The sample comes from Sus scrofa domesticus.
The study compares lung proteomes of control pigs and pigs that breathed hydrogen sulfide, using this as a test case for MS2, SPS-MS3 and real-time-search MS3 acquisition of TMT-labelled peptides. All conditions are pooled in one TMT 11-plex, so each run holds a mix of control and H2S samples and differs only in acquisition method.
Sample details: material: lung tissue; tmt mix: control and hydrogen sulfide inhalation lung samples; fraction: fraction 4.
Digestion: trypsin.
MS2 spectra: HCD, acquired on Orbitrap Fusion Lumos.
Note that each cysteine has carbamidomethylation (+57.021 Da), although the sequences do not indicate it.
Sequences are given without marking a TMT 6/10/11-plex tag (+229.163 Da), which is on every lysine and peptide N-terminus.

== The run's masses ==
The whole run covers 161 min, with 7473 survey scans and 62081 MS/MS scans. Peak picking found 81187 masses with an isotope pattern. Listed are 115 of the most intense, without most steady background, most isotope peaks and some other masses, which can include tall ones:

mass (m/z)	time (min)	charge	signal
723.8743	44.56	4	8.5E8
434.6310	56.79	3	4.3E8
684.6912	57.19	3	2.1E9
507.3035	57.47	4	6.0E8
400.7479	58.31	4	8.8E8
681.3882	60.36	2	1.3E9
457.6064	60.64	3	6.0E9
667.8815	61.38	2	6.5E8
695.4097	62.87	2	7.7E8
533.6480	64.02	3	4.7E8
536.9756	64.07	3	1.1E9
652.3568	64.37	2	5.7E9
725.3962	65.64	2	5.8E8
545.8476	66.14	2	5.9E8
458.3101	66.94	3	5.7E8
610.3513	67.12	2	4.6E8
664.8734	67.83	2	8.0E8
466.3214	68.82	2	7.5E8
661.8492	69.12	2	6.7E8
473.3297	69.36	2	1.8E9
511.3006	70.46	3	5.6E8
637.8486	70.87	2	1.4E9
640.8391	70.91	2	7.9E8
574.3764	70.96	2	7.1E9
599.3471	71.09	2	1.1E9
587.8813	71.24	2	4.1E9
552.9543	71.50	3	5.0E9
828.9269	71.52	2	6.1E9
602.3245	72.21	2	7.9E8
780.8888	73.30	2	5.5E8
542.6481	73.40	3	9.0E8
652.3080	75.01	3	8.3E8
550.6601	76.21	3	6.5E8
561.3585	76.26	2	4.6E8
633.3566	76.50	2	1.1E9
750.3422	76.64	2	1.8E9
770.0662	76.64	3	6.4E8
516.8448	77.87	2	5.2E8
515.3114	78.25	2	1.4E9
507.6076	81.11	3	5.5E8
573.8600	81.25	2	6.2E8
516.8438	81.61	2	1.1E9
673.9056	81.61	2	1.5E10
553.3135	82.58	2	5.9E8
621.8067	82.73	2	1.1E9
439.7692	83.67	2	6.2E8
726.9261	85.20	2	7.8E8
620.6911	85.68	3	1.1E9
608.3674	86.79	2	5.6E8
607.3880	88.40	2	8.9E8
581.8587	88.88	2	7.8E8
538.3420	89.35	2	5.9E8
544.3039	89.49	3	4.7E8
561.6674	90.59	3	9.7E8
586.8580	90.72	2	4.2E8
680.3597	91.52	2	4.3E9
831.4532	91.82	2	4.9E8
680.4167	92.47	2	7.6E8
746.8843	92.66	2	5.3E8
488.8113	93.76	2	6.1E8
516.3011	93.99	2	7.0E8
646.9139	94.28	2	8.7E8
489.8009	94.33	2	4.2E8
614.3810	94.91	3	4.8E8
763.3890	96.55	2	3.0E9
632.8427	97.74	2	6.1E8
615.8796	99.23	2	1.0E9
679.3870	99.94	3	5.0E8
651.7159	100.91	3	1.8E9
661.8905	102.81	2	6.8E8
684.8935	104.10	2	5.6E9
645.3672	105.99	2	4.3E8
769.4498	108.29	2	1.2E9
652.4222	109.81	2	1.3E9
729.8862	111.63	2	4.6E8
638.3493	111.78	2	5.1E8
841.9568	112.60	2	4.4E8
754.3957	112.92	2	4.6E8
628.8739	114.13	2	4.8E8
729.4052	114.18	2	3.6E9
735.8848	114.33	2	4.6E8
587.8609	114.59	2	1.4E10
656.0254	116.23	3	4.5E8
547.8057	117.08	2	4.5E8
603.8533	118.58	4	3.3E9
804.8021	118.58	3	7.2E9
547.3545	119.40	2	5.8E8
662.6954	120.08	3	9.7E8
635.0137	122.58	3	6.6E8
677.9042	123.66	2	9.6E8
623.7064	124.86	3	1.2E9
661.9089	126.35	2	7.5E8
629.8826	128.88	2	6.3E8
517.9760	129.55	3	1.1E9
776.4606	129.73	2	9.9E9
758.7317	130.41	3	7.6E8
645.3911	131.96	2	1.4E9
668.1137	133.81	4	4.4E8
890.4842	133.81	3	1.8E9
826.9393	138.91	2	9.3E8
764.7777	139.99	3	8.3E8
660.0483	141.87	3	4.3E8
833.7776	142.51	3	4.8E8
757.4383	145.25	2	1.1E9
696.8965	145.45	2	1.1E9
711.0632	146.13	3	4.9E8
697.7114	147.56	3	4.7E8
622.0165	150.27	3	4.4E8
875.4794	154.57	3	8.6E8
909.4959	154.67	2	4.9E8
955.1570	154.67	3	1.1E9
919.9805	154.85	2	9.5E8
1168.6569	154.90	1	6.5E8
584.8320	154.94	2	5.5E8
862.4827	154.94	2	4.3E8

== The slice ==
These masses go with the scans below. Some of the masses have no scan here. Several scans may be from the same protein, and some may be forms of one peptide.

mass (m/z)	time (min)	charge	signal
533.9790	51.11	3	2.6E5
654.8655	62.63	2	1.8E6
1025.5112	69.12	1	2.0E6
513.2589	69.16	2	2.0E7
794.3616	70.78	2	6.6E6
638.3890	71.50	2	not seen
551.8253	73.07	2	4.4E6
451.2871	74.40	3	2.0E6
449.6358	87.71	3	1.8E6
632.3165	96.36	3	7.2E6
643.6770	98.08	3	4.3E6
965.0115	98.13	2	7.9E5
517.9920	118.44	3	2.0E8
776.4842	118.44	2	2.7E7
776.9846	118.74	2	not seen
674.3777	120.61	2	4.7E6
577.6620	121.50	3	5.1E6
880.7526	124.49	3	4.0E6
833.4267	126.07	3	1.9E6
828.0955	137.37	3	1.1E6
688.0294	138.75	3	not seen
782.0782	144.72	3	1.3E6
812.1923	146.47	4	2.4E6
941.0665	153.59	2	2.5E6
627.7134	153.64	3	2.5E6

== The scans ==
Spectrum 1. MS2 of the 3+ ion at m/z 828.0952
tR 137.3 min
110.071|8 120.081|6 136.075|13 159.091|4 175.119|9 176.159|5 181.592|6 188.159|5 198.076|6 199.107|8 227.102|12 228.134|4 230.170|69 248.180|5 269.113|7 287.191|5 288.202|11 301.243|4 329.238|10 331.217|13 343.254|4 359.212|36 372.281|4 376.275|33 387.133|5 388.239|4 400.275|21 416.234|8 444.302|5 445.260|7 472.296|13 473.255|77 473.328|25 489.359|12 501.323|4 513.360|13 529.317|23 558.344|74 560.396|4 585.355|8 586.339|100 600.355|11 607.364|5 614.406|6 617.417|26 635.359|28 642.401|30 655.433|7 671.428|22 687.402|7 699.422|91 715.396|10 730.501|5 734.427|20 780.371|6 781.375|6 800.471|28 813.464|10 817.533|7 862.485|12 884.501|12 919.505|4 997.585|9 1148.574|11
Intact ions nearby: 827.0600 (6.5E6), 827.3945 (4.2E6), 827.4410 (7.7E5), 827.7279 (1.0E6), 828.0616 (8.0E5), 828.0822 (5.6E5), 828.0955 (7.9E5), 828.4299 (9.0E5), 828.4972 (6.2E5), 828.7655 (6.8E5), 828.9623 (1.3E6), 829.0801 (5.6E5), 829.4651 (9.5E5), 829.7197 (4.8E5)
Fragment assignments: 376.275 (y1); 489.359 (y2); 560.396 (y3); 617.417 (y4); 730.501 (y5); 817.533 (y6); 359.212 (b1); 472.296 (b2); 635.359 (b3); 734.427 (b4); 862.485 (b5); 919.505 (b6); 1148.574 (b9); 331.217 (a1); 444.302 (a2); 607.364 (a3); 387.133 (int. CPE); 136.075 (imm(Y)); 230.170 (tag ion)
Peptide matches:
  ELYVQGGGDCPEMSIGAIK (prob. 99%)
Further peaks fit a co-eluting peptide: GEIAVNALWPK/2 at m/z 828.50, with 416.234 (b2); 473.328 (y2); 529.317 (b3); 600.355 (b4); 699.422 (b5); 813.464 (b6); 884.501 (b7); 997.585 (b8)

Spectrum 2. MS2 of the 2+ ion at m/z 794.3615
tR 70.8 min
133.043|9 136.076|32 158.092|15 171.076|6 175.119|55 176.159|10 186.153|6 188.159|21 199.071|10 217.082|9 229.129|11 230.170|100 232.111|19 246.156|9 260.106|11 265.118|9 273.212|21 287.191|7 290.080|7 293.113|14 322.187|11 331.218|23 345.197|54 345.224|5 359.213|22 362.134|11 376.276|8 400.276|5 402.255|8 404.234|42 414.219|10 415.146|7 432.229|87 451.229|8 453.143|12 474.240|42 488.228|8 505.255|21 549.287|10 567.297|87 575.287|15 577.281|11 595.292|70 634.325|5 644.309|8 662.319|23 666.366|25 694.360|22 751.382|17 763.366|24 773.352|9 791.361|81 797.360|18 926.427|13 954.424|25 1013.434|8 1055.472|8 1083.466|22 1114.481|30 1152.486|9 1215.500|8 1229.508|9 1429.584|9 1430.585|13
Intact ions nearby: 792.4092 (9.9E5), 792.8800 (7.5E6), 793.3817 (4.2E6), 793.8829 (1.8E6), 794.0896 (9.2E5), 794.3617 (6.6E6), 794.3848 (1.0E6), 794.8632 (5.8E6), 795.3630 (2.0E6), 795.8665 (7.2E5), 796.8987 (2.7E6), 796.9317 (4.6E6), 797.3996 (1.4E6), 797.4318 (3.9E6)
Fragment assignments: 175.119 (y1); 246.156 (y2); 345.224 (y3); 505.255 (y4); 797.360 (y6); 1013.434 (y8); 1114.481 (y9); 1229.508 (y10); 359.213 (b1); 474.240 (b2); 575.287 (b3); 662.319 (b4); 791.361 (b5); 954.424 (b6); 1083.466 (b7); 158.092 (y1-NH3); 229.129 (y2-NH3); 488.228 (y4-NH3); 644.309 (b4-H2O); 773.352 (b5-H2O); 331.218 (a1); 634.325 (a4); 763.366 (a5); 926.427 (a6); 1055.472 (a7); 453.143 (int. YEC); 133.043 (imm(C(cam))); 136.076 (imm(Y)); 230.170 (tag ion)
Peptide matches:
  EDTSEYECVAR (prob. 99%)

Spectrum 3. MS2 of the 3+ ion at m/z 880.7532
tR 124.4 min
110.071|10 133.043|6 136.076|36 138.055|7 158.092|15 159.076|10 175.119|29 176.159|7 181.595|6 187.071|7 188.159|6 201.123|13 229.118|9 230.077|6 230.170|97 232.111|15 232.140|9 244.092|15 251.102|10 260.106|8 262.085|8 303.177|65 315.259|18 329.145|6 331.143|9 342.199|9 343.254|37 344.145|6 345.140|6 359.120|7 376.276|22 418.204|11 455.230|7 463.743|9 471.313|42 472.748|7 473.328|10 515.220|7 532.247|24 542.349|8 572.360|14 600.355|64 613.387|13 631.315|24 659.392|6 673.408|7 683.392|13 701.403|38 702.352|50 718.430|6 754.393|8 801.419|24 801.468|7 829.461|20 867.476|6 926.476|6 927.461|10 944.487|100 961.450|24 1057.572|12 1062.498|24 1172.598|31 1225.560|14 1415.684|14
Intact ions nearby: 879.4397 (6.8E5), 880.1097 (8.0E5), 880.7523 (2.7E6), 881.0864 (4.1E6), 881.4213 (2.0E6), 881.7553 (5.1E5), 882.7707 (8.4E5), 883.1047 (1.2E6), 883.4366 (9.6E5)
Fragment assignments: 175.119 (y1); 232.140 (y2); 303.177 (y3); 418.204 (y4); 532.247 (y5); 631.315 (y6); 702.352 (y7); 801.419 (y8); 961.450 (y9); 1062.498 (y10); 1225.560 (y11); 343.254 (b1); 471.313 (b2); 600.355 (b3); 701.403 (b4); 829.461 (b5); 944.487 (b6); 1057.572 (b7); 1172.598 (b8); 1415.684 (b11); 158.092 (y1-NH3); 515.220 (y5-NH3); 683.392 (b4-H2O); 926.476 (b6-H2O); 927.461 (b6-NH3); 315.259 (a1); 572.360 (a3); 673.408 (a4); 801.468 (a5); 159.076 (int. DA-CO); 187.071 (int. DA); 201.123 (int. DL-CO); 229.118 (int. DL); 230.077 (int. ND); 232.111 (int. CV-CO); 244.092 (int. QD); 260.106 (int. CV); 262.085 (int. TC); 329.145 (int. VND); 331.143 (int. CVA); 344.145 (int. DLD); 345.140 (int. TQD); 359.120 (int. DAGD); 133.043 (imm(C(cam))); 136.076 (imm(Y)); 230.170 (tag ion)
Peptide matches:
  IQETQDLDAGDYTCVAVNDAGR (prob. 99%)

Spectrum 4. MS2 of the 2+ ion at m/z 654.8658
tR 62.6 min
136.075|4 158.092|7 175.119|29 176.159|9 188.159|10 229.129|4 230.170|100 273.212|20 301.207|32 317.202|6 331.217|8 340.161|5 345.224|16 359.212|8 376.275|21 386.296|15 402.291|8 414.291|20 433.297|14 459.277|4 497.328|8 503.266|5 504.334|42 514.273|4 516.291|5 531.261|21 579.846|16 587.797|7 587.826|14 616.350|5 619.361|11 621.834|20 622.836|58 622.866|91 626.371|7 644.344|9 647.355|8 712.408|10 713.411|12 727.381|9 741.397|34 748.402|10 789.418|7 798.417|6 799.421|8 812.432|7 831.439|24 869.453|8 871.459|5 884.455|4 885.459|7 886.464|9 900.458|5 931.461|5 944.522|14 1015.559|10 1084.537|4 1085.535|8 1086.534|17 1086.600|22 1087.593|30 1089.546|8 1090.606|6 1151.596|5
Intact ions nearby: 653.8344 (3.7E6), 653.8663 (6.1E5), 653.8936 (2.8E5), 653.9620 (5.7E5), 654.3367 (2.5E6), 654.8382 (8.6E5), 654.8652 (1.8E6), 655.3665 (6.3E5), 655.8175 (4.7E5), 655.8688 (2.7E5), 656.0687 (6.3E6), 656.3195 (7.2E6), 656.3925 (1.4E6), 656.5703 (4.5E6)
Fragment assignments: 376.275 (y1); 433.297 (y2); 504.334 (y3); 619.361 (y4); 748.402 (y5); 301.207 (b1); 414.291 (b2); 831.439 (y6-CH4SO); 944.522 (y7-CH4SO); 497.328 (b3-CH4SO); 626.371 (b4-CH4SO); 741.397 (b5-CH4SO); 812.432 (b6-CH4SO); 869.453 (b7-CH4SO); 273.212 (a1); 386.296 (a2); 622.866 (precursor-CH4SO++); 230.170 (tag ion)
Peptide matches:
  ALM(ox)EDAGK (prob. 95%)

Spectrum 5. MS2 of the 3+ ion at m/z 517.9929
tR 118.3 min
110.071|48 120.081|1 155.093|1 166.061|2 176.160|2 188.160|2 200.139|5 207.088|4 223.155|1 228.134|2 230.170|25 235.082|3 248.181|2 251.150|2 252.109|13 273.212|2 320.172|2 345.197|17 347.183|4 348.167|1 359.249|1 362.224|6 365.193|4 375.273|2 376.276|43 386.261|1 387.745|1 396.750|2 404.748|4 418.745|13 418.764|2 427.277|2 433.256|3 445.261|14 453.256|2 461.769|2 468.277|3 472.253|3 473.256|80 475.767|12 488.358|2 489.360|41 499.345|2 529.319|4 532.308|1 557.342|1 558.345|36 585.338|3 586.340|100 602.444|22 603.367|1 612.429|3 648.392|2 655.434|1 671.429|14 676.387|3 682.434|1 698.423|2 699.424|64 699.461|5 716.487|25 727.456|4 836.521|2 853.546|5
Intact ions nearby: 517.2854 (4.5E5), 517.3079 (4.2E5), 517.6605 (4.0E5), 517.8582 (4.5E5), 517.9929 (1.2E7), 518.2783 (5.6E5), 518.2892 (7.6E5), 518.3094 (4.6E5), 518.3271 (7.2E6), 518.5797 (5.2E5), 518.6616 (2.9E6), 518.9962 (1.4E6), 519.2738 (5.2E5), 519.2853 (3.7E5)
Fragment assignments: 376.276 (y1); 489.360 (y2); 602.444 (y3); 716.487 (y4); 853.546 (y5); 427.277 (y5++); 345.197 (b1); 473.256 (b2); 586.340 (b3); 699.424 (b4); 418.745 (b5++); 475.767 (b6++); 532.308 (b7++); 359.249 (y1-NH3); 699.461 (y4-NH3); 836.521 (y5-NH3); 418.764 (y5-NH3++); 445.261 (a2); 558.345 (a3); 671.429 (a4); 200.139 (int. NL-CO); 223.155 (int. IH-CO); 228.134 (int. NL); 251.150 (int. IH); 252.109 (int. HN); 365.193 (int. IHN); 110.071 (imm(H)); 230.170 (tag ion)
Peptide matches:
  DQLIHNLLK (prob. 99%)

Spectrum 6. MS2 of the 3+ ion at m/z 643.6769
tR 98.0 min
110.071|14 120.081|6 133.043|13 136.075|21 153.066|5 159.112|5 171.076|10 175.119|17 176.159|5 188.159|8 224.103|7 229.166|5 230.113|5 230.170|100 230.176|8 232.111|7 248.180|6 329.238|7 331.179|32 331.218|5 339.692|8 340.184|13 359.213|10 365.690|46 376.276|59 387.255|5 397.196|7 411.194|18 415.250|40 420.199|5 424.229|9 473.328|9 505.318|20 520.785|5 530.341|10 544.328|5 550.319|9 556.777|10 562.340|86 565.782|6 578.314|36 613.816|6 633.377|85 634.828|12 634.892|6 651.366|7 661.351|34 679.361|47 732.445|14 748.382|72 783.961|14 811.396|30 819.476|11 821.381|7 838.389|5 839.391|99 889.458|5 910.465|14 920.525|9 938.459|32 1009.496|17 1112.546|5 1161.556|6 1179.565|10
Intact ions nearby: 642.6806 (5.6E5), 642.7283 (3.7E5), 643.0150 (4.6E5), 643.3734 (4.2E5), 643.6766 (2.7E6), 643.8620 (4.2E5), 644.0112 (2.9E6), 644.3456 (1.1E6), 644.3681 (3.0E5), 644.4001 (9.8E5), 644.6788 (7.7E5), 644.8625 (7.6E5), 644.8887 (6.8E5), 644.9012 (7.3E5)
Fragment assignments: 376.276 (y1); 505.318 (y2); 562.340 (y3); 633.377 (y4); 732.445 (y5); 819.476 (y6); 920.525 (y7); 415.250 (b2); 578.314 (b3); 679.361 (b4); 839.391 (b5); 938.459 (b6); 1009.496 (b7); 544.328 (y3-H2O); 661.351 (b4-H2O); 821.381 (b5-H2O); 1179.565 (b9-H2O); 387.255 (a2); 550.319 (a3); 651.366 (a4); 811.396 (a5); 910.465 (a6); 133.043 (imm(C(cam))); 136.075 (imm(Y)); 230.170 (tag ion)
Peptide matches:
  GQYTCVATSVAGEK (prob. 99%)

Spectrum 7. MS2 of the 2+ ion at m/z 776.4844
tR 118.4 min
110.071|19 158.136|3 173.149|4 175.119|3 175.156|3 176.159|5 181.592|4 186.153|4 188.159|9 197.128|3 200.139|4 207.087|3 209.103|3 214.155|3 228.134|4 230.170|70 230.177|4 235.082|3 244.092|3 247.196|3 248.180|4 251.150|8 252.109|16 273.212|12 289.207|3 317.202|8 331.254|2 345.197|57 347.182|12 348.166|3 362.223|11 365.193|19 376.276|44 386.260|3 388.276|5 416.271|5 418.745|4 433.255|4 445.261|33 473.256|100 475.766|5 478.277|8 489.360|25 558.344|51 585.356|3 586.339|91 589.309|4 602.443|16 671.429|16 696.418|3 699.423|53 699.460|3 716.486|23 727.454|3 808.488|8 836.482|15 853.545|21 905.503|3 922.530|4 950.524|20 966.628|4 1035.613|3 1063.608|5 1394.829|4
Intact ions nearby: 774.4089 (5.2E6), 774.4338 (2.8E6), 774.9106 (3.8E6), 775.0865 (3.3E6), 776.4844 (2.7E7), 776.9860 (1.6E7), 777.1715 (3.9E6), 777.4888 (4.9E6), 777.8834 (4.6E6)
Same neutral mass as scan 5, in a different charge state and at about the same time. Shared peaks include scan 5's b4, b5++, b6++, y1, y2, y3, y4 and y5.
Fragment assignments: 376.276 (y1); 489.360 (y2); 602.443 (y3); 716.486 (y4); 853.545 (y5); 966.628 (y6); 345.197 (b1); 473.256 (b2); 586.339 (b3); 699.423 (b4); 836.482 (b5); 418.745 (b5++); 950.524 (b6); 475.766 (b6++); 1063.608 (b7); 699.460 (y4-NH3); 317.202 (a1); 445.261 (a2); 558.344 (a3); 671.429 (a4); 808.488 (a5); 922.530 (a6); 1035.613 (a7); 200.139 (int. NL-CO); 228.134 (int. NL); 251.150 (int. IH); 252.109 (int. HN); 365.193 (int. IHN); 478.277 (int. LIHN); 110.071 (imm(H)); 230.170 (tag ion)
Peptide matches:
  DQLIHNLLK (prob. 99%)

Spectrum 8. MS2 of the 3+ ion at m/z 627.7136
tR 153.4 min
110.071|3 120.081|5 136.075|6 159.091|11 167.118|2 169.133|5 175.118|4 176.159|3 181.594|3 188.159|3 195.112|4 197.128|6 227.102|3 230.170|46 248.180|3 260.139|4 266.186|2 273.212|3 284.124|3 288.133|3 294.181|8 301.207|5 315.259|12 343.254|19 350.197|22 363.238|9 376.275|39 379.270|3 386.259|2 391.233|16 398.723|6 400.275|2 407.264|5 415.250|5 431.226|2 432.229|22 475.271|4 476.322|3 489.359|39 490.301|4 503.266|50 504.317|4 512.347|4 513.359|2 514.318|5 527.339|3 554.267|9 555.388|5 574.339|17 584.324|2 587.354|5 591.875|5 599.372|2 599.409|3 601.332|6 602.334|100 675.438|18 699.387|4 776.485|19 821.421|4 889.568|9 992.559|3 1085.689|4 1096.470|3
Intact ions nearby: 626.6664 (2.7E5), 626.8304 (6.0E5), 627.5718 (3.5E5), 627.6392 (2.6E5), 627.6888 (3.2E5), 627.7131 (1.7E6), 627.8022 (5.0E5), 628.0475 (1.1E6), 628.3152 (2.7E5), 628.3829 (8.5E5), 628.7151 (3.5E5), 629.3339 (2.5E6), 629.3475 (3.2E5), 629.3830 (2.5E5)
Fragment assignments: 376.275 (y1); 489.359 (y2); 675.438 (y3); 776.485 (y4); 889.568 (y5); 1085.689 (y7); 591.875 (y8++); 432.229 (b2); 503.266 (b3); 602.334 (b4); 699.387 (b5); 992.559 (b8); 584.324 (b4-H2O); 475.271 (a3); 574.339 (a4); 167.118 (int. PP-CO); 169.133 (int. VP-CO); 195.112 (int. PP); 197.128 (int. VP); 260.139 (int. TW-CO); 288.133 (int. TW); 294.181 (int. VPP); 391.233 (int. VPPP); 407.264 (int. PPVI); 504.317 (int. PPPVI); 159.091 (imm(W)); 230.170 (tag ion)
Peptide matches:
  SDAVPPPVITWLK (prob. 99%)

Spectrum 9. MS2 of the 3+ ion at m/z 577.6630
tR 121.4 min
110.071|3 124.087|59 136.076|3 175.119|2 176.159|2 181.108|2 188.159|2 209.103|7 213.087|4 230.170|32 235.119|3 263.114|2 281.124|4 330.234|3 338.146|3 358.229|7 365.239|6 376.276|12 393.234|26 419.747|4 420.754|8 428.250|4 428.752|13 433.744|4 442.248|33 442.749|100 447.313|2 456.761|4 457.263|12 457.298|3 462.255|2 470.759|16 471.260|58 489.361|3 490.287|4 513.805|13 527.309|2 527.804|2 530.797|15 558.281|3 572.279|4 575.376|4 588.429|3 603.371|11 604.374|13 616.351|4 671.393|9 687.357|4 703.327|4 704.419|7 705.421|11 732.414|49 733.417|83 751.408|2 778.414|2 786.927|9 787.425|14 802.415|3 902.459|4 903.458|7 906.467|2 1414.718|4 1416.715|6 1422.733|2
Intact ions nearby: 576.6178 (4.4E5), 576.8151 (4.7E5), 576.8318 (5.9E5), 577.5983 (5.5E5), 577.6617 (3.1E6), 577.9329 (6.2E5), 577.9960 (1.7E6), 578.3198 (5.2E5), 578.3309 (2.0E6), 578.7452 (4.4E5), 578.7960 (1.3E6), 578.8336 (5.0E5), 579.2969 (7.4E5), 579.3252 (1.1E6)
Fragment assignments: 376.276 (y1); 489.361 (y2); 588.429 (y3); 530.797 (y7++); 358.229 (b1); 457.298 (b2); 671.393 (b4); 330.234 (a1); 136.076 (imm(Y)); 230.170 (tag ion)
Peptide matches:
  QVVDSAYEVIK with a sodium ion in place of a proton (+21.982 Da); the site is not settled (prob. 25%)

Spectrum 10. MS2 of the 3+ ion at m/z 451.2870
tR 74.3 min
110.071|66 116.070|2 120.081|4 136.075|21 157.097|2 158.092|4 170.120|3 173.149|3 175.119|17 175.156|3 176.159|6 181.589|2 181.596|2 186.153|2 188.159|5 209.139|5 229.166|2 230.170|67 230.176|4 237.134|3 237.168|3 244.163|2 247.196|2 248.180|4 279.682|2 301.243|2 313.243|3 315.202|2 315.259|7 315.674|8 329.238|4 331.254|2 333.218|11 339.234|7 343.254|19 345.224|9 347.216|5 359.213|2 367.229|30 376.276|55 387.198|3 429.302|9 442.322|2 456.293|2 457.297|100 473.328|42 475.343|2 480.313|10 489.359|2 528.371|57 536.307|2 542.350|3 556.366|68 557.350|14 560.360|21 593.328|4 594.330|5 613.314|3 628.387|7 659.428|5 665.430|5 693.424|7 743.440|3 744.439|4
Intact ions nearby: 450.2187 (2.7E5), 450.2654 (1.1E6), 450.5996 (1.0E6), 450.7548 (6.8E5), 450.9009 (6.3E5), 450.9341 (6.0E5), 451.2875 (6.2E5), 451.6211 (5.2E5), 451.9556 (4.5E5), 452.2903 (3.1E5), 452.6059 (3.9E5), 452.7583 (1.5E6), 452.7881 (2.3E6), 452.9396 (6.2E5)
Fragment assignments: 376.276 (y1); 473.328 (y2); 237.168 (y2++); 560.360 (y3); 659.428 (y4); 343.254 (b1); 457.297 (b2); 556.366 (b3); 693.424 (b4); 347.216 (b4++); 542.350 (y3-H2O); 315.259 (a1); 429.302 (a2); 528.371 (a3); 665.430 (a4); 209.139 (int. VH-CO); 237.134 (int. VH); 110.071 (imm(H)); 230.170 (tag ion)
Peptide matches:
  LNVHVSPK (prob. 99%)

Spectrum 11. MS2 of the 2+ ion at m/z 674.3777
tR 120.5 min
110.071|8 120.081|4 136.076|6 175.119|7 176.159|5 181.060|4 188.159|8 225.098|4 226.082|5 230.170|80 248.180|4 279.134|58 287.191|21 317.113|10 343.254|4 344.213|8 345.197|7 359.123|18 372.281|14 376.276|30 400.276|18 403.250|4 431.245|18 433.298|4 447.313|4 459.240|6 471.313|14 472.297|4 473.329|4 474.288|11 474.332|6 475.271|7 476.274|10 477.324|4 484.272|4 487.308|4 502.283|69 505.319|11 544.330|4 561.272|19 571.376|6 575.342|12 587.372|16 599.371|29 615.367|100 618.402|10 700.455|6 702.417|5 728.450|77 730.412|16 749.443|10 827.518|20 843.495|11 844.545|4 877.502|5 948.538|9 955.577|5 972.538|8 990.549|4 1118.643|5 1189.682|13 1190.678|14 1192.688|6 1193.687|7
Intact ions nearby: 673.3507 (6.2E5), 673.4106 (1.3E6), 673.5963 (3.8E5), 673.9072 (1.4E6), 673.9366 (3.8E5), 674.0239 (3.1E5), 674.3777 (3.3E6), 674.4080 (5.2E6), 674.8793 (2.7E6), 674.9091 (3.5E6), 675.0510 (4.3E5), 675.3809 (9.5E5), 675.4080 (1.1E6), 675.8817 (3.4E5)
Fragment assignments: 279.134 (y2); 344.213 (b1); 431.245 (b2); 502.283 (b3); 615.367 (b4); 728.450 (b5); 827.518 (b6); 955.577 (b7); 484.272 (b3-H2O); 403.250 (a2); 474.288 (a3); 587.372 (a4); 700.455 (a5); 136.076 (imm(Y)); 230.170 (tag ion)
Peptide matches:
  NSAILVQNPY (prob. 99%)

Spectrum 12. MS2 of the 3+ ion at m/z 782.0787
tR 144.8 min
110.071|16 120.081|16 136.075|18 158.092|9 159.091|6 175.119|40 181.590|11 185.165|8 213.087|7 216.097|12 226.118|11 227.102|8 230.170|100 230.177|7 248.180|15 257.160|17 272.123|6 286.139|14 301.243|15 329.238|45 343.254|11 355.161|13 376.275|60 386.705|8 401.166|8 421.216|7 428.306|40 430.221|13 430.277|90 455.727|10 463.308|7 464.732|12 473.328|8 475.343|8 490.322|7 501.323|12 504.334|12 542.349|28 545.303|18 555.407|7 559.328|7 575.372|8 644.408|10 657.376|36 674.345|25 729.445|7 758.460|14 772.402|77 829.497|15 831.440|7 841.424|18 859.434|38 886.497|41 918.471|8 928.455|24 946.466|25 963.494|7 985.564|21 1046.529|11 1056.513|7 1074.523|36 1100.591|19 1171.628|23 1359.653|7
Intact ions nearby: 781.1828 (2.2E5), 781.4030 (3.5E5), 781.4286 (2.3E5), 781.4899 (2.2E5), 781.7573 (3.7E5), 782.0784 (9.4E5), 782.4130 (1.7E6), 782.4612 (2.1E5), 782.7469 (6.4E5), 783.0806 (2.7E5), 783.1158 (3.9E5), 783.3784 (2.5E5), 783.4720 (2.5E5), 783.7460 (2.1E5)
Fragment assignments: 175.119 (y1); 430.277 (y4); 545.303 (y5); 674.345 (y6); 886.497 (y8); 985.564 (y9); 1100.591 (y10); 1171.628 (y11); 329.238 (b1); 428.306 (b2); 542.349 (b3); 657.376 (b4); 772.402 (b5); 859.434 (b6); 946.466 (b7); 1074.523 (b8); 1359.653 (b11); 158.092 (y1-NH3); 257.160 (y2-NH3); 841.424 (b6-H2O); 928.455 (b7-H2O); 1056.513 (b8-H2O); 301.243 (a1); 831.440 (a6); 918.471 (a7); 1046.529 (a8); 216.097 (int. SQ); 272.123 (int. DGV); 286.139 (int. VAD); 401.166 (int. VEDG); 230.170 (tag ion)
Peptide matches:
  VVNDDSSQVADVLVEDGVVR (prob. 99%)

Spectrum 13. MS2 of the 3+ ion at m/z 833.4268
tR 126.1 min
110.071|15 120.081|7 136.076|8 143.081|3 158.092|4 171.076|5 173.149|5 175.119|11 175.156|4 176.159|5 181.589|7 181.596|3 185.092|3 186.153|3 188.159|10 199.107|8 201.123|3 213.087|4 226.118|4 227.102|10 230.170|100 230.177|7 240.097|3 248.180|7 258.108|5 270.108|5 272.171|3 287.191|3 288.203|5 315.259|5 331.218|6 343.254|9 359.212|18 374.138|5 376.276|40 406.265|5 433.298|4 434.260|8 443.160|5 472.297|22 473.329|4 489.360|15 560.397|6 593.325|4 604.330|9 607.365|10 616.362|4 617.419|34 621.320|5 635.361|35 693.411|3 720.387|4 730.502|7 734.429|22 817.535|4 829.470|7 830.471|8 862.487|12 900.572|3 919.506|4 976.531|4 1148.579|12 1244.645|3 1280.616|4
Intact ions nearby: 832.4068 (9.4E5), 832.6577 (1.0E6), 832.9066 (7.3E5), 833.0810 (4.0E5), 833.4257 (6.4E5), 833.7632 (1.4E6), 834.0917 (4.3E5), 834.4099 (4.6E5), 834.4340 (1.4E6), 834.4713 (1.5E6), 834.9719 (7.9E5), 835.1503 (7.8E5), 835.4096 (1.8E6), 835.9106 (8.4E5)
Compared with scan 1, this peptide measures about 15.99 Da heavier. The peaks in common include scan 1's b6, b9, y1, y2, y3, y4, y5 and y6.
Fragment assignments: 376.276 (y1); 489.360 (y2); 560.397 (y3); 617.419 (y4); 730.502 (y5); 817.535 (y6); 359.212 (b1); 472.297 (b2); 635.361 (b3); 734.429 (b4); 862.487 (b5); 919.506 (b6); 976.531 (b7); 1148.579 (b9); 900.572 (y7-CH4SO); 331.218 (a1); 607.365 (a3); 199.107 (int. PE-CO); 201.123 (int. SI); 227.102 (int. PE); 374.138 (int. PEM(ox)); 136.076 (imm(Y)); 230.170 (tag ion)
Peptide matches:
  ELYVQGGGDCPEM(ox)SIGAIK (prob. 99%)

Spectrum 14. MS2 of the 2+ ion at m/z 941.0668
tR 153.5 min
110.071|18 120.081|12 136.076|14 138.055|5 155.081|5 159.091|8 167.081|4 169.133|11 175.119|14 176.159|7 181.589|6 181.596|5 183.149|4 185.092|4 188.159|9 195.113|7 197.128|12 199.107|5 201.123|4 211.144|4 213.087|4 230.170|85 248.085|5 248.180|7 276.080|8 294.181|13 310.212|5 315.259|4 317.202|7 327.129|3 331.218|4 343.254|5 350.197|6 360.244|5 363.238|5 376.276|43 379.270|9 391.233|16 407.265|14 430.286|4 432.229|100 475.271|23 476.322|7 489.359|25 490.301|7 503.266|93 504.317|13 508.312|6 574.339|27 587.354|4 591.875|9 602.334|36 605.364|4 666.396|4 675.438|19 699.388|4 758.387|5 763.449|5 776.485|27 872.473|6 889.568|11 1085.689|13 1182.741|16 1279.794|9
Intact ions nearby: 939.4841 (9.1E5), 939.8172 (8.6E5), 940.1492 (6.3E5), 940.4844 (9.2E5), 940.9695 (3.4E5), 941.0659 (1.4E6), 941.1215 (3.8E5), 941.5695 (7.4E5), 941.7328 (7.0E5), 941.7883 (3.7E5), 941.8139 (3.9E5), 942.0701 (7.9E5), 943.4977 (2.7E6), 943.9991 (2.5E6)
The same neutral mass as scan 8, at another charge and at about the same time. Recurring here: scan 8's b5, y1, y2, y3, y4, y5, y7 and y8++.
Fragment assignments: 376.276 (y1); 489.359 (y2); 675.438 (y3); 776.485 (y4); 889.568 (y5); 1085.689 (y7); 1182.741 (y8); 591.875 (y8++); 1279.794 (y9); 317.202 (b1); 432.229 (b2); 503.266 (b3); 602.334 (b4); 699.388 (b5); 475.271 (a3); 574.339 (a4); 169.133 (int. VP-CO); 195.113 (int. PP); 197.128 (int. VP); 294.181 (int. VPP); 310.212 (int. PVI); 391.233 (int. VPPP); 407.265 (int. PPVI); 504.317 (int. PPPVI); 508.312 (int. PPVIT); 605.364 (int. PPPVIT); 159.091 (imm(W)); 230.170 (tag ion)
Peptide matches:
  SDAVPPPVITWLK (prob. 99%)

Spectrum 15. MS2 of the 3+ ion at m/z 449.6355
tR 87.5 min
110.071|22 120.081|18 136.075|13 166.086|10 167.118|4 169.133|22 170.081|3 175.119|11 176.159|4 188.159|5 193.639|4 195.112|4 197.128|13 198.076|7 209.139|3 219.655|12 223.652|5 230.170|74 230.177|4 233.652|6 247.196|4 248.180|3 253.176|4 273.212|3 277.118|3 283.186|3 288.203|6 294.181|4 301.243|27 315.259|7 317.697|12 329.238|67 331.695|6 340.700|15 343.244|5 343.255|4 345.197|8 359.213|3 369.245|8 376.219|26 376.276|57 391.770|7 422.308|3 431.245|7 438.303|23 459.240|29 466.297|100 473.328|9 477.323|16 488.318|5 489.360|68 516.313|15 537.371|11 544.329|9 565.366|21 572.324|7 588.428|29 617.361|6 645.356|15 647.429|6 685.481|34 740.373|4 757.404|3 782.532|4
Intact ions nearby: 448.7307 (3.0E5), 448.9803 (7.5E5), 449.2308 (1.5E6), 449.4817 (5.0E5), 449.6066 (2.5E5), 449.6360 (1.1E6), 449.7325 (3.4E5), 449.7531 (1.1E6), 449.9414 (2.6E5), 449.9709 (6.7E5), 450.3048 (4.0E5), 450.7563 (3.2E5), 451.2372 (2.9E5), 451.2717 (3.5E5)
Fragment assignments: 376.276 (y1); 489.360 (y2); 588.428 (y3); 685.481 (y4); 343.244 (y4++); 782.532 (y5); 391.770 (y5++); 329.238 (b1); 466.297 (b2); 233.652 (b2++); 565.366 (b3); 283.186 (b3++); 301.243 (a1); 438.303 (a2); 537.371 (a3); 167.118 (int. PP-CO); 169.133 (int. VP-CO); 195.112 (int. PP); 197.128 (int. VP); 294.181 (int. VPP); 110.071 (imm(H)); 230.170 (tag ion)
Peptide matches:
  VHVPPVIK (prob. 99%)

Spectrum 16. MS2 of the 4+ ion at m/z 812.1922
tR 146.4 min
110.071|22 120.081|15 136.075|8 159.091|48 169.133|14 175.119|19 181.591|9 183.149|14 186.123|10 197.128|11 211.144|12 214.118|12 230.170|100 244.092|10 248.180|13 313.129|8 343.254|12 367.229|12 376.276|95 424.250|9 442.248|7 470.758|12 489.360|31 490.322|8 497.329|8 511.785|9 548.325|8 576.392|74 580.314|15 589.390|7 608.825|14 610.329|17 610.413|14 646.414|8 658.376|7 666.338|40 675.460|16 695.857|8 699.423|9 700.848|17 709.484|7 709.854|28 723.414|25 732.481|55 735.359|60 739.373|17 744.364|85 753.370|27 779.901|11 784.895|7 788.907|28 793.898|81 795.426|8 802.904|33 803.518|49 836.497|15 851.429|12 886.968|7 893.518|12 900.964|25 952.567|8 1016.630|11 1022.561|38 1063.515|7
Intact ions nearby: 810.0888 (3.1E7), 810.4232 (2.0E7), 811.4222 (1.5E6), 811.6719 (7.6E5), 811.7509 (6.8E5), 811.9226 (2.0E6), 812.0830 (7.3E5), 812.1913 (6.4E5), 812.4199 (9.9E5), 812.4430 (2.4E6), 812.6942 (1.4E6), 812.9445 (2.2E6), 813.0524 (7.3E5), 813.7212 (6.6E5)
Fragment assignments: 376.276 (y1); 489.360 (y2); 576.392 (y3); 675.460 (y4); 732.481 (y5); 803.518 (y6); 1016.630 (y8); 367.229 (b1); 424.250 (b2); 610.329 (b3); 723.414 (b4); 836.497 (b5); 893.518 (b6); 1022.561 (b7); 511.785 (b7++); 580.314 (b8++); 608.825 (b9++); 666.338 (b10++); 709.854 (b11++); 753.370 (b12++); 802.904 (b13++); 851.429 (b14++); 900.964 (b15++); 700.848 (b11-H2O++); 744.364 (b12-H2O++); 793.898 (b13-H2O++); 169.133 (int. VP-CO); 186.123 (int. VN-CO); 197.128 (int. VP); 214.118 (int. VN); 110.071 (imm(H)); 159.091 (imm(W)); 230.170 (tag ion)
Peptide matches:
  HGWILGEHGDSSVPVWSGVNVAGVSLK (prob. 99%)

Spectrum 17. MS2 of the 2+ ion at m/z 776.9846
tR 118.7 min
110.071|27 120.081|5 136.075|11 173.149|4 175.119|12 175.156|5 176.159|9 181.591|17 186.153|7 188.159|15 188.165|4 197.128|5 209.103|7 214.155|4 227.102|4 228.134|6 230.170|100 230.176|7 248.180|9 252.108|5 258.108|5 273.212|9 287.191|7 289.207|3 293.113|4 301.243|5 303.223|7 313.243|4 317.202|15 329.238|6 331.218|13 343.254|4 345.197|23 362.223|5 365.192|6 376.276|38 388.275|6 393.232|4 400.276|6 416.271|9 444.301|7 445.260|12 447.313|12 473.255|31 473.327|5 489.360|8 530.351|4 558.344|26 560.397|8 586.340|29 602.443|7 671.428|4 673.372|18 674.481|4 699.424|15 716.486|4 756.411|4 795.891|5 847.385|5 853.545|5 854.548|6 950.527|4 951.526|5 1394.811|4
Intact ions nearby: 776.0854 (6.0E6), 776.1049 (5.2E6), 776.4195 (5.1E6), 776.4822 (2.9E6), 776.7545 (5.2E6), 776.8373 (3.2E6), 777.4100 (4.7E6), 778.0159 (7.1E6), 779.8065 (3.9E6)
Fragment assignments: 376.276 (y1); 489.360 (y2); 602.443 (y3); 716.486 (y4); 853.545 (y5); 345.197 (b1); 473.255 (b2); 586.340 (b3); 699.424 (b4); 950.527 (b6); 317.202 (a1); 445.260 (a2); 558.344 (a3); 671.428 (a4); 365.192 (int. IHN); 110.071 (imm(H)); 230.170 (tag ion); 854.548 (y5 M+1); 951.526 (b6 M+1)
Peptide matches:
  DQLIHNLLK at M+1 (prob. 99%)

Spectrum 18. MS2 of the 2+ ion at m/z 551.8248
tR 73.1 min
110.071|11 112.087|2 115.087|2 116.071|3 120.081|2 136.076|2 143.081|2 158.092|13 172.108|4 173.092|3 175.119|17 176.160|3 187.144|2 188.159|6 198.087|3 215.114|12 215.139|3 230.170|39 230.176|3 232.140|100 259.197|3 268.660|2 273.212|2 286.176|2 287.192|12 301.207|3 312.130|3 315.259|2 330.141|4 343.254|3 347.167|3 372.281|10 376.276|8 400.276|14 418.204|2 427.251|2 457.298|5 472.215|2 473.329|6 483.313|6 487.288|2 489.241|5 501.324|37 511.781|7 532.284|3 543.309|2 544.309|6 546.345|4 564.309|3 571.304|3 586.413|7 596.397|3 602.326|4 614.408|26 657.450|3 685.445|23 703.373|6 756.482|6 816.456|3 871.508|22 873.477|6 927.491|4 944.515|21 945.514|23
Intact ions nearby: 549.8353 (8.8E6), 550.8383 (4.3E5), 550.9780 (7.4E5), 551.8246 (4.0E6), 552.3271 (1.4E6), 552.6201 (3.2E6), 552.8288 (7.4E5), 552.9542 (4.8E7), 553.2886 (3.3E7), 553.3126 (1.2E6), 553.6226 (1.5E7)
Fragment assignments: 175.119 (y1); 232.140 (y2); 347.167 (y3); 418.204 (y4); 489.241 (y5); 602.326 (y6); 703.373 (y7); 816.456 (y8); 287.192 (b1); 400.276 (b2); 501.324 (b3); 614.408 (b4); 685.445 (b5); 756.482 (b6); 871.508 (b7); 158.092 (y1-NH3); 215.114 (y2-NH3); 330.141 (y3-NH3); 472.215 (y5-NH3); 483.313 (b3-H2O); 596.397 (b4-H2O); 259.197 (a1); 372.281 (a2); 473.329 (a3); 586.413 (a4); 657.450 (a5); 543.309 (precursor-NH3++); 115.087 (int. AA-CO); 143.081 (int. AA); 187.144 (int. LT-CO); 215.139 (int. LT); 286.176 (int. TIA); 112.087 (imm(R-NH3)); 230.170 (tag ion)
Peptide matches:
  GLTIAADGR (prob. 99%)

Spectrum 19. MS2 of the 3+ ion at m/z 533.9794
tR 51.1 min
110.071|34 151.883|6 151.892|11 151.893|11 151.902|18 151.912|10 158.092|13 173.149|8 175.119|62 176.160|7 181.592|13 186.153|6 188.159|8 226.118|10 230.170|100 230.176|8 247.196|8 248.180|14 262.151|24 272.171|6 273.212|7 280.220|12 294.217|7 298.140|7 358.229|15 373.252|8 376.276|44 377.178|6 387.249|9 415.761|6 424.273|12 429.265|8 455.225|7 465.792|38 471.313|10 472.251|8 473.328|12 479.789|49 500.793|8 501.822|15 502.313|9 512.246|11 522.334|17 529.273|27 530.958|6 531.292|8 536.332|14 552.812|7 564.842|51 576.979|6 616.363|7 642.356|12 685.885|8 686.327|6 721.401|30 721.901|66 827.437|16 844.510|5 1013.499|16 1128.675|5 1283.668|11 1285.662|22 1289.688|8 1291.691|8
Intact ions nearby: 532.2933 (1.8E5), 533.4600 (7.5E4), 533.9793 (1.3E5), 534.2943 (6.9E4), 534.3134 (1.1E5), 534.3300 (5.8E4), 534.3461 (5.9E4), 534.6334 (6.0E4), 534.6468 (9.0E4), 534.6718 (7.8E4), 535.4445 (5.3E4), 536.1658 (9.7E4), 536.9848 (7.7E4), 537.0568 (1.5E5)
Fragment assignments: 175.119 (y1); 472.251 (y4); 529.273 (y5); 642.356 (y6); 827.437 (y8); 1013.499 (y10); 294.217 (b1++); 387.249 (b3++); 415.761 (b4++); 479.789 (b5++); 536.332 (b6++); 1128.675 (b7); 564.842 (b7++); 158.092 (y1-NH3); 455.225 (y4-NH3); 512.246 (y5-NH3); 226.118 (int. GPA); 298.140 (int. PAE); 230.170 (tag ion)
Peptide matches:
  KGEGQLGPAER (prob. 99%)

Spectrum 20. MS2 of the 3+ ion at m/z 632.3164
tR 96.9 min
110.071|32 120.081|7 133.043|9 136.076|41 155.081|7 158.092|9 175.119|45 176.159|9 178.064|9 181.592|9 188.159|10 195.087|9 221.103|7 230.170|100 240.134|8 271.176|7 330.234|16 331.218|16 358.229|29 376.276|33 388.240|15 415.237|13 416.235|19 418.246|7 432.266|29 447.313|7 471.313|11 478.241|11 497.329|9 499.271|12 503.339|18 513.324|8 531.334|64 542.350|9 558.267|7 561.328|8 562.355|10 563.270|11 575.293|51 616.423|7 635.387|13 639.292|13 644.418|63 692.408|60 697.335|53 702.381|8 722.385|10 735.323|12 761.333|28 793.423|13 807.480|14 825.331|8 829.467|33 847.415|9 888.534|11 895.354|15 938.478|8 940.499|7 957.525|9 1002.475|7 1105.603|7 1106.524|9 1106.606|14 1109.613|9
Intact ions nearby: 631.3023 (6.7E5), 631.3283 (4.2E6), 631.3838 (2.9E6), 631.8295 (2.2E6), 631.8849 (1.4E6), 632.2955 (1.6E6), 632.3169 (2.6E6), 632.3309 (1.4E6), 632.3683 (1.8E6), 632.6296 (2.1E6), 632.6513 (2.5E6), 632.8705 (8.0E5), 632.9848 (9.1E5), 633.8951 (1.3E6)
Fragment assignments: 175.119 (y1); 635.387 (y5); 692.408 (y6); 829.467 (y7); 415.237 (y7++); 957.525 (y8); 416.235 (b2); 563.270 (b3); 825.331 (b5); 158.092 (y1-NH3); 271.176 (y2-NH3); 418.246 (y3-NH3); 531.334 (y4-NH3); 940.499 (y8-NH3); 499.271 (b3-CH4SO); 761.333 (b5-CH4SO); 1002.475 (b7-CH4SO); 388.240 (a2); 110.071 (imm(H)); 120.081 (imm(F)); 230.170 (tag ion)
Peptide matches:
  GEM(ox)M(ox)DLQHGSLFLR (prob. 99%)

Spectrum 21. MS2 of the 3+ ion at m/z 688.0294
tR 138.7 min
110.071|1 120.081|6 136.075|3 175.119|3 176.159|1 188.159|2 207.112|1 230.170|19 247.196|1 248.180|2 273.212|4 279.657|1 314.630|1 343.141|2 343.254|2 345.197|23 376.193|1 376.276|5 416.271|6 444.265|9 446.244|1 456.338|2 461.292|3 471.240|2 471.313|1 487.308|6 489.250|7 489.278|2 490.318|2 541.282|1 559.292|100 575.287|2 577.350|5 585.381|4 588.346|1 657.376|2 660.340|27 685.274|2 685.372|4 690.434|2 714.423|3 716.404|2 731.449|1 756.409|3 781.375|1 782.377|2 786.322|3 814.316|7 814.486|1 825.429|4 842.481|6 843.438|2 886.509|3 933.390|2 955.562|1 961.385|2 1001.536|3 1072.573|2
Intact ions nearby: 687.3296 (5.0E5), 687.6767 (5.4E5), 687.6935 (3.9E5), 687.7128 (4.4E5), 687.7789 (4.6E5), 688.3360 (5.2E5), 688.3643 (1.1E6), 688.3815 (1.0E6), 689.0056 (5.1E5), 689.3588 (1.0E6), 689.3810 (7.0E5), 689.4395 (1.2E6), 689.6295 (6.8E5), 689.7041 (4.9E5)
Fragment assignments: 175.119 (y1); 376.193 (y4); 489.278 (y5); 588.346 (y6); 716.404 (y7); 886.509 (y9); 1001.536 (y10); 1072.573 (y11); 345.197 (b1); 489.250 (b3); 685.372 (b5); 756.409 (b6); 843.438 (b7); 471.240 (b3-H2O); 825.429 (b7-H2O); 657.376 (a5); 120.081 (imm(F)); 230.170 (tag ion)
Peptide matches:
  DGSPVASFAN(deam)GIQVLSGGR (prob. 90%)

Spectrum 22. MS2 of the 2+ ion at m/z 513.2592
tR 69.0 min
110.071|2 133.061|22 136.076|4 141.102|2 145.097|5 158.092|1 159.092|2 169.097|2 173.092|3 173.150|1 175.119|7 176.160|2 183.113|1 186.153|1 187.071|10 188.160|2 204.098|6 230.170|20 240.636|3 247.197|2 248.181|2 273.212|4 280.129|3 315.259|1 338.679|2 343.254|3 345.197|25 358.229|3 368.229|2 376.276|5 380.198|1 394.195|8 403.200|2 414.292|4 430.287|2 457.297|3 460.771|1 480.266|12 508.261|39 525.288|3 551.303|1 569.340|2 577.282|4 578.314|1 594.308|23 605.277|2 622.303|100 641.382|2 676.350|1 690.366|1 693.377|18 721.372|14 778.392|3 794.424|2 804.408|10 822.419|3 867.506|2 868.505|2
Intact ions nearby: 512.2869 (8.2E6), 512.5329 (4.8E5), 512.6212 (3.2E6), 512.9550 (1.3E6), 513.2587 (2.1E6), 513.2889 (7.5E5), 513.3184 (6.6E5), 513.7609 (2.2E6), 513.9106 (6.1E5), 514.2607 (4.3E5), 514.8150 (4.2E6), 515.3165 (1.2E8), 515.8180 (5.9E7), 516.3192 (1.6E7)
Fragment assignments: 133.061 (y1); 204.098 (y2); 345.197 (b1); 508.261 (b2); 622.303 (b3); 721.372 (b4); 822.419 (b5); 187.071 (y2-NH3); 605.277 (b3-NH3); 804.408 (b5-H2O); 480.266 (a2); 594.308 (a3); 693.377 (a4); 794.424 (a5); 145.097 (int. TA-CO); 173.092 (int. TA); 136.076 (imm(Y)); 230.170 (tag ion)
Peptide matches:
  DYNVTAN (prob. 98%)

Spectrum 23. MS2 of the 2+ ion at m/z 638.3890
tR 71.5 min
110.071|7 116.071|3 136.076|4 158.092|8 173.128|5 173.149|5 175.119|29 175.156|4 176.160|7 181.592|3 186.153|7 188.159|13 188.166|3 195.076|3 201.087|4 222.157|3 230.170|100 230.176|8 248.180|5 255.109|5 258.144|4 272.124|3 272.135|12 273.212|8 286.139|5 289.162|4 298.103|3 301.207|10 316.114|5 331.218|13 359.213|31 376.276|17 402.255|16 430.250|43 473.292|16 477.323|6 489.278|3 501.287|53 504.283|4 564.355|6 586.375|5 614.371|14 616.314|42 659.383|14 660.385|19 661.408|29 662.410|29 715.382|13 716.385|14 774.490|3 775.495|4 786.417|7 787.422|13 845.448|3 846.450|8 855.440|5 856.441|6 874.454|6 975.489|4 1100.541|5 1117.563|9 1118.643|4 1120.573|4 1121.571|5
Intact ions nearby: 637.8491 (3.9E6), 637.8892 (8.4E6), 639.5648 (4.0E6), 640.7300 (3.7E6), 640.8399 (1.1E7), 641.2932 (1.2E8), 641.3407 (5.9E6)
Fragment assignments: 376.276 (y1); 477.323 (y2); 564.355 (y3); 661.408 (y4); 774.490 (y5); 359.213 (b1); 430.250 (b2); 501.287 (b3); 614.371 (b4); 331.218 (a1); 402.255 (a2); 473.292 (a3); 586.375 (a4); 286.139 (int. PST); 230.170 (tag ion); 662.410 (y4 M+1); 775.495 (y5 M+1)
Peptide matches:
  EAALPSTK at M+1 (prob. 90%)
Further peaks fit a co-eluting peptide: AEADVASLNR/2 at m/z 637.85, with 175.119 (y1); 289.162 (y2); 489.278 (y4); 616.314 (b4); 659.383 (y6); 715.382 (b5); 786.417 (b6); 845.448 (y8)

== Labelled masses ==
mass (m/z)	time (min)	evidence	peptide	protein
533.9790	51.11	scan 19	KGEGQLGPAER	Elongation factor 2 (A0A8D1M3L4)
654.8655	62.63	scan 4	ALM(ox)EDAGK	HMCN1
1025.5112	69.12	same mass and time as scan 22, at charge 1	DYNVTAN	LDHA
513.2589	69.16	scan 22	DYNVTAN	LDHA
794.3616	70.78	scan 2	EDTSEYECVAR	HMCN1
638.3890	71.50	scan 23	EAALPSTK at M+1	-
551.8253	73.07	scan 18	GLTIAADGR	HMCN1
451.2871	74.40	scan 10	LNVHVSPK	HMCN1
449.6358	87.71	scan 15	VHVPPVIK	HMCN1
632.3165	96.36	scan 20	GEM(ox)M(ox)DLQHGSLFLR	LDHA
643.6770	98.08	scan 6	GQYTCVATSVAGEK	HMCN1
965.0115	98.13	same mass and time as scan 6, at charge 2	GQYTCVATSVAGEK	HMCN1
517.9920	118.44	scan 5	DQLIHNLLK	LDHA
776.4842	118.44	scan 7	DQLIHNLLK	LDHA
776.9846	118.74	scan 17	DQLIHNLLK at M+1	LDHA
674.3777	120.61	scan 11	NSAILVQNPY	HMCN1
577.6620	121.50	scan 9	QVVDSAYEVIK plus a sodium ion in place of a proton (+21.982 Da), site not determined (only a guess)	LDHA, if the peptide is right
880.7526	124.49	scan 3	IQETQDLDAGDYTCVAVNDAGR	HMCN1
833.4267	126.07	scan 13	ELYVQGGGDCPEM(ox)SIGAIK	HMCN1
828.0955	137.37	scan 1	ELYVQGGGDCPEMSIGAIK	HMCN1
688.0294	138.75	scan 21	DGSPVASFAN(deam)GIQVLSGGR	HMCN1
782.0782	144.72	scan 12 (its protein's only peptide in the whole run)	VVNDDSSQVADVLVEDGVVR	Amidohydrolase-related domain-containing protein (A0A4X1TKL3) (rests on one peptide)
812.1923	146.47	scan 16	HGWILGEHGDSSVPVWSGVNVAGVSLK	LDHA
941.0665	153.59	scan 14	SDAVPPPVITWLK	HMCN1
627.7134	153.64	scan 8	SDAVPPPVITWLK	HMCN1

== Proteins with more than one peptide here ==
- Scans 1, 2, 3, 4, 6, 8, 10, 11, 13, 14, 15, 18 and 21: 11 peptides of Hemicentin-1 (HMCN1, A0A287BDY5). These scans cover residues 110-128, 760-781, 928-937, 1166-1173, 1356-1363, 1709-1722, 1889-1896, 2049-2067, 3646-3658, 4503-4513 and 5136-5144 of its 5636 residues.
- Scans 5, 7, 16, 17, 20 and 22: 4 peptides of L-lactate dehydrogenase A chain (LDHA, P00339). These scans cover residues 6-14, 60-73, 82-88 and 186-212 of its 332 residues. Scan 9 may belong here too.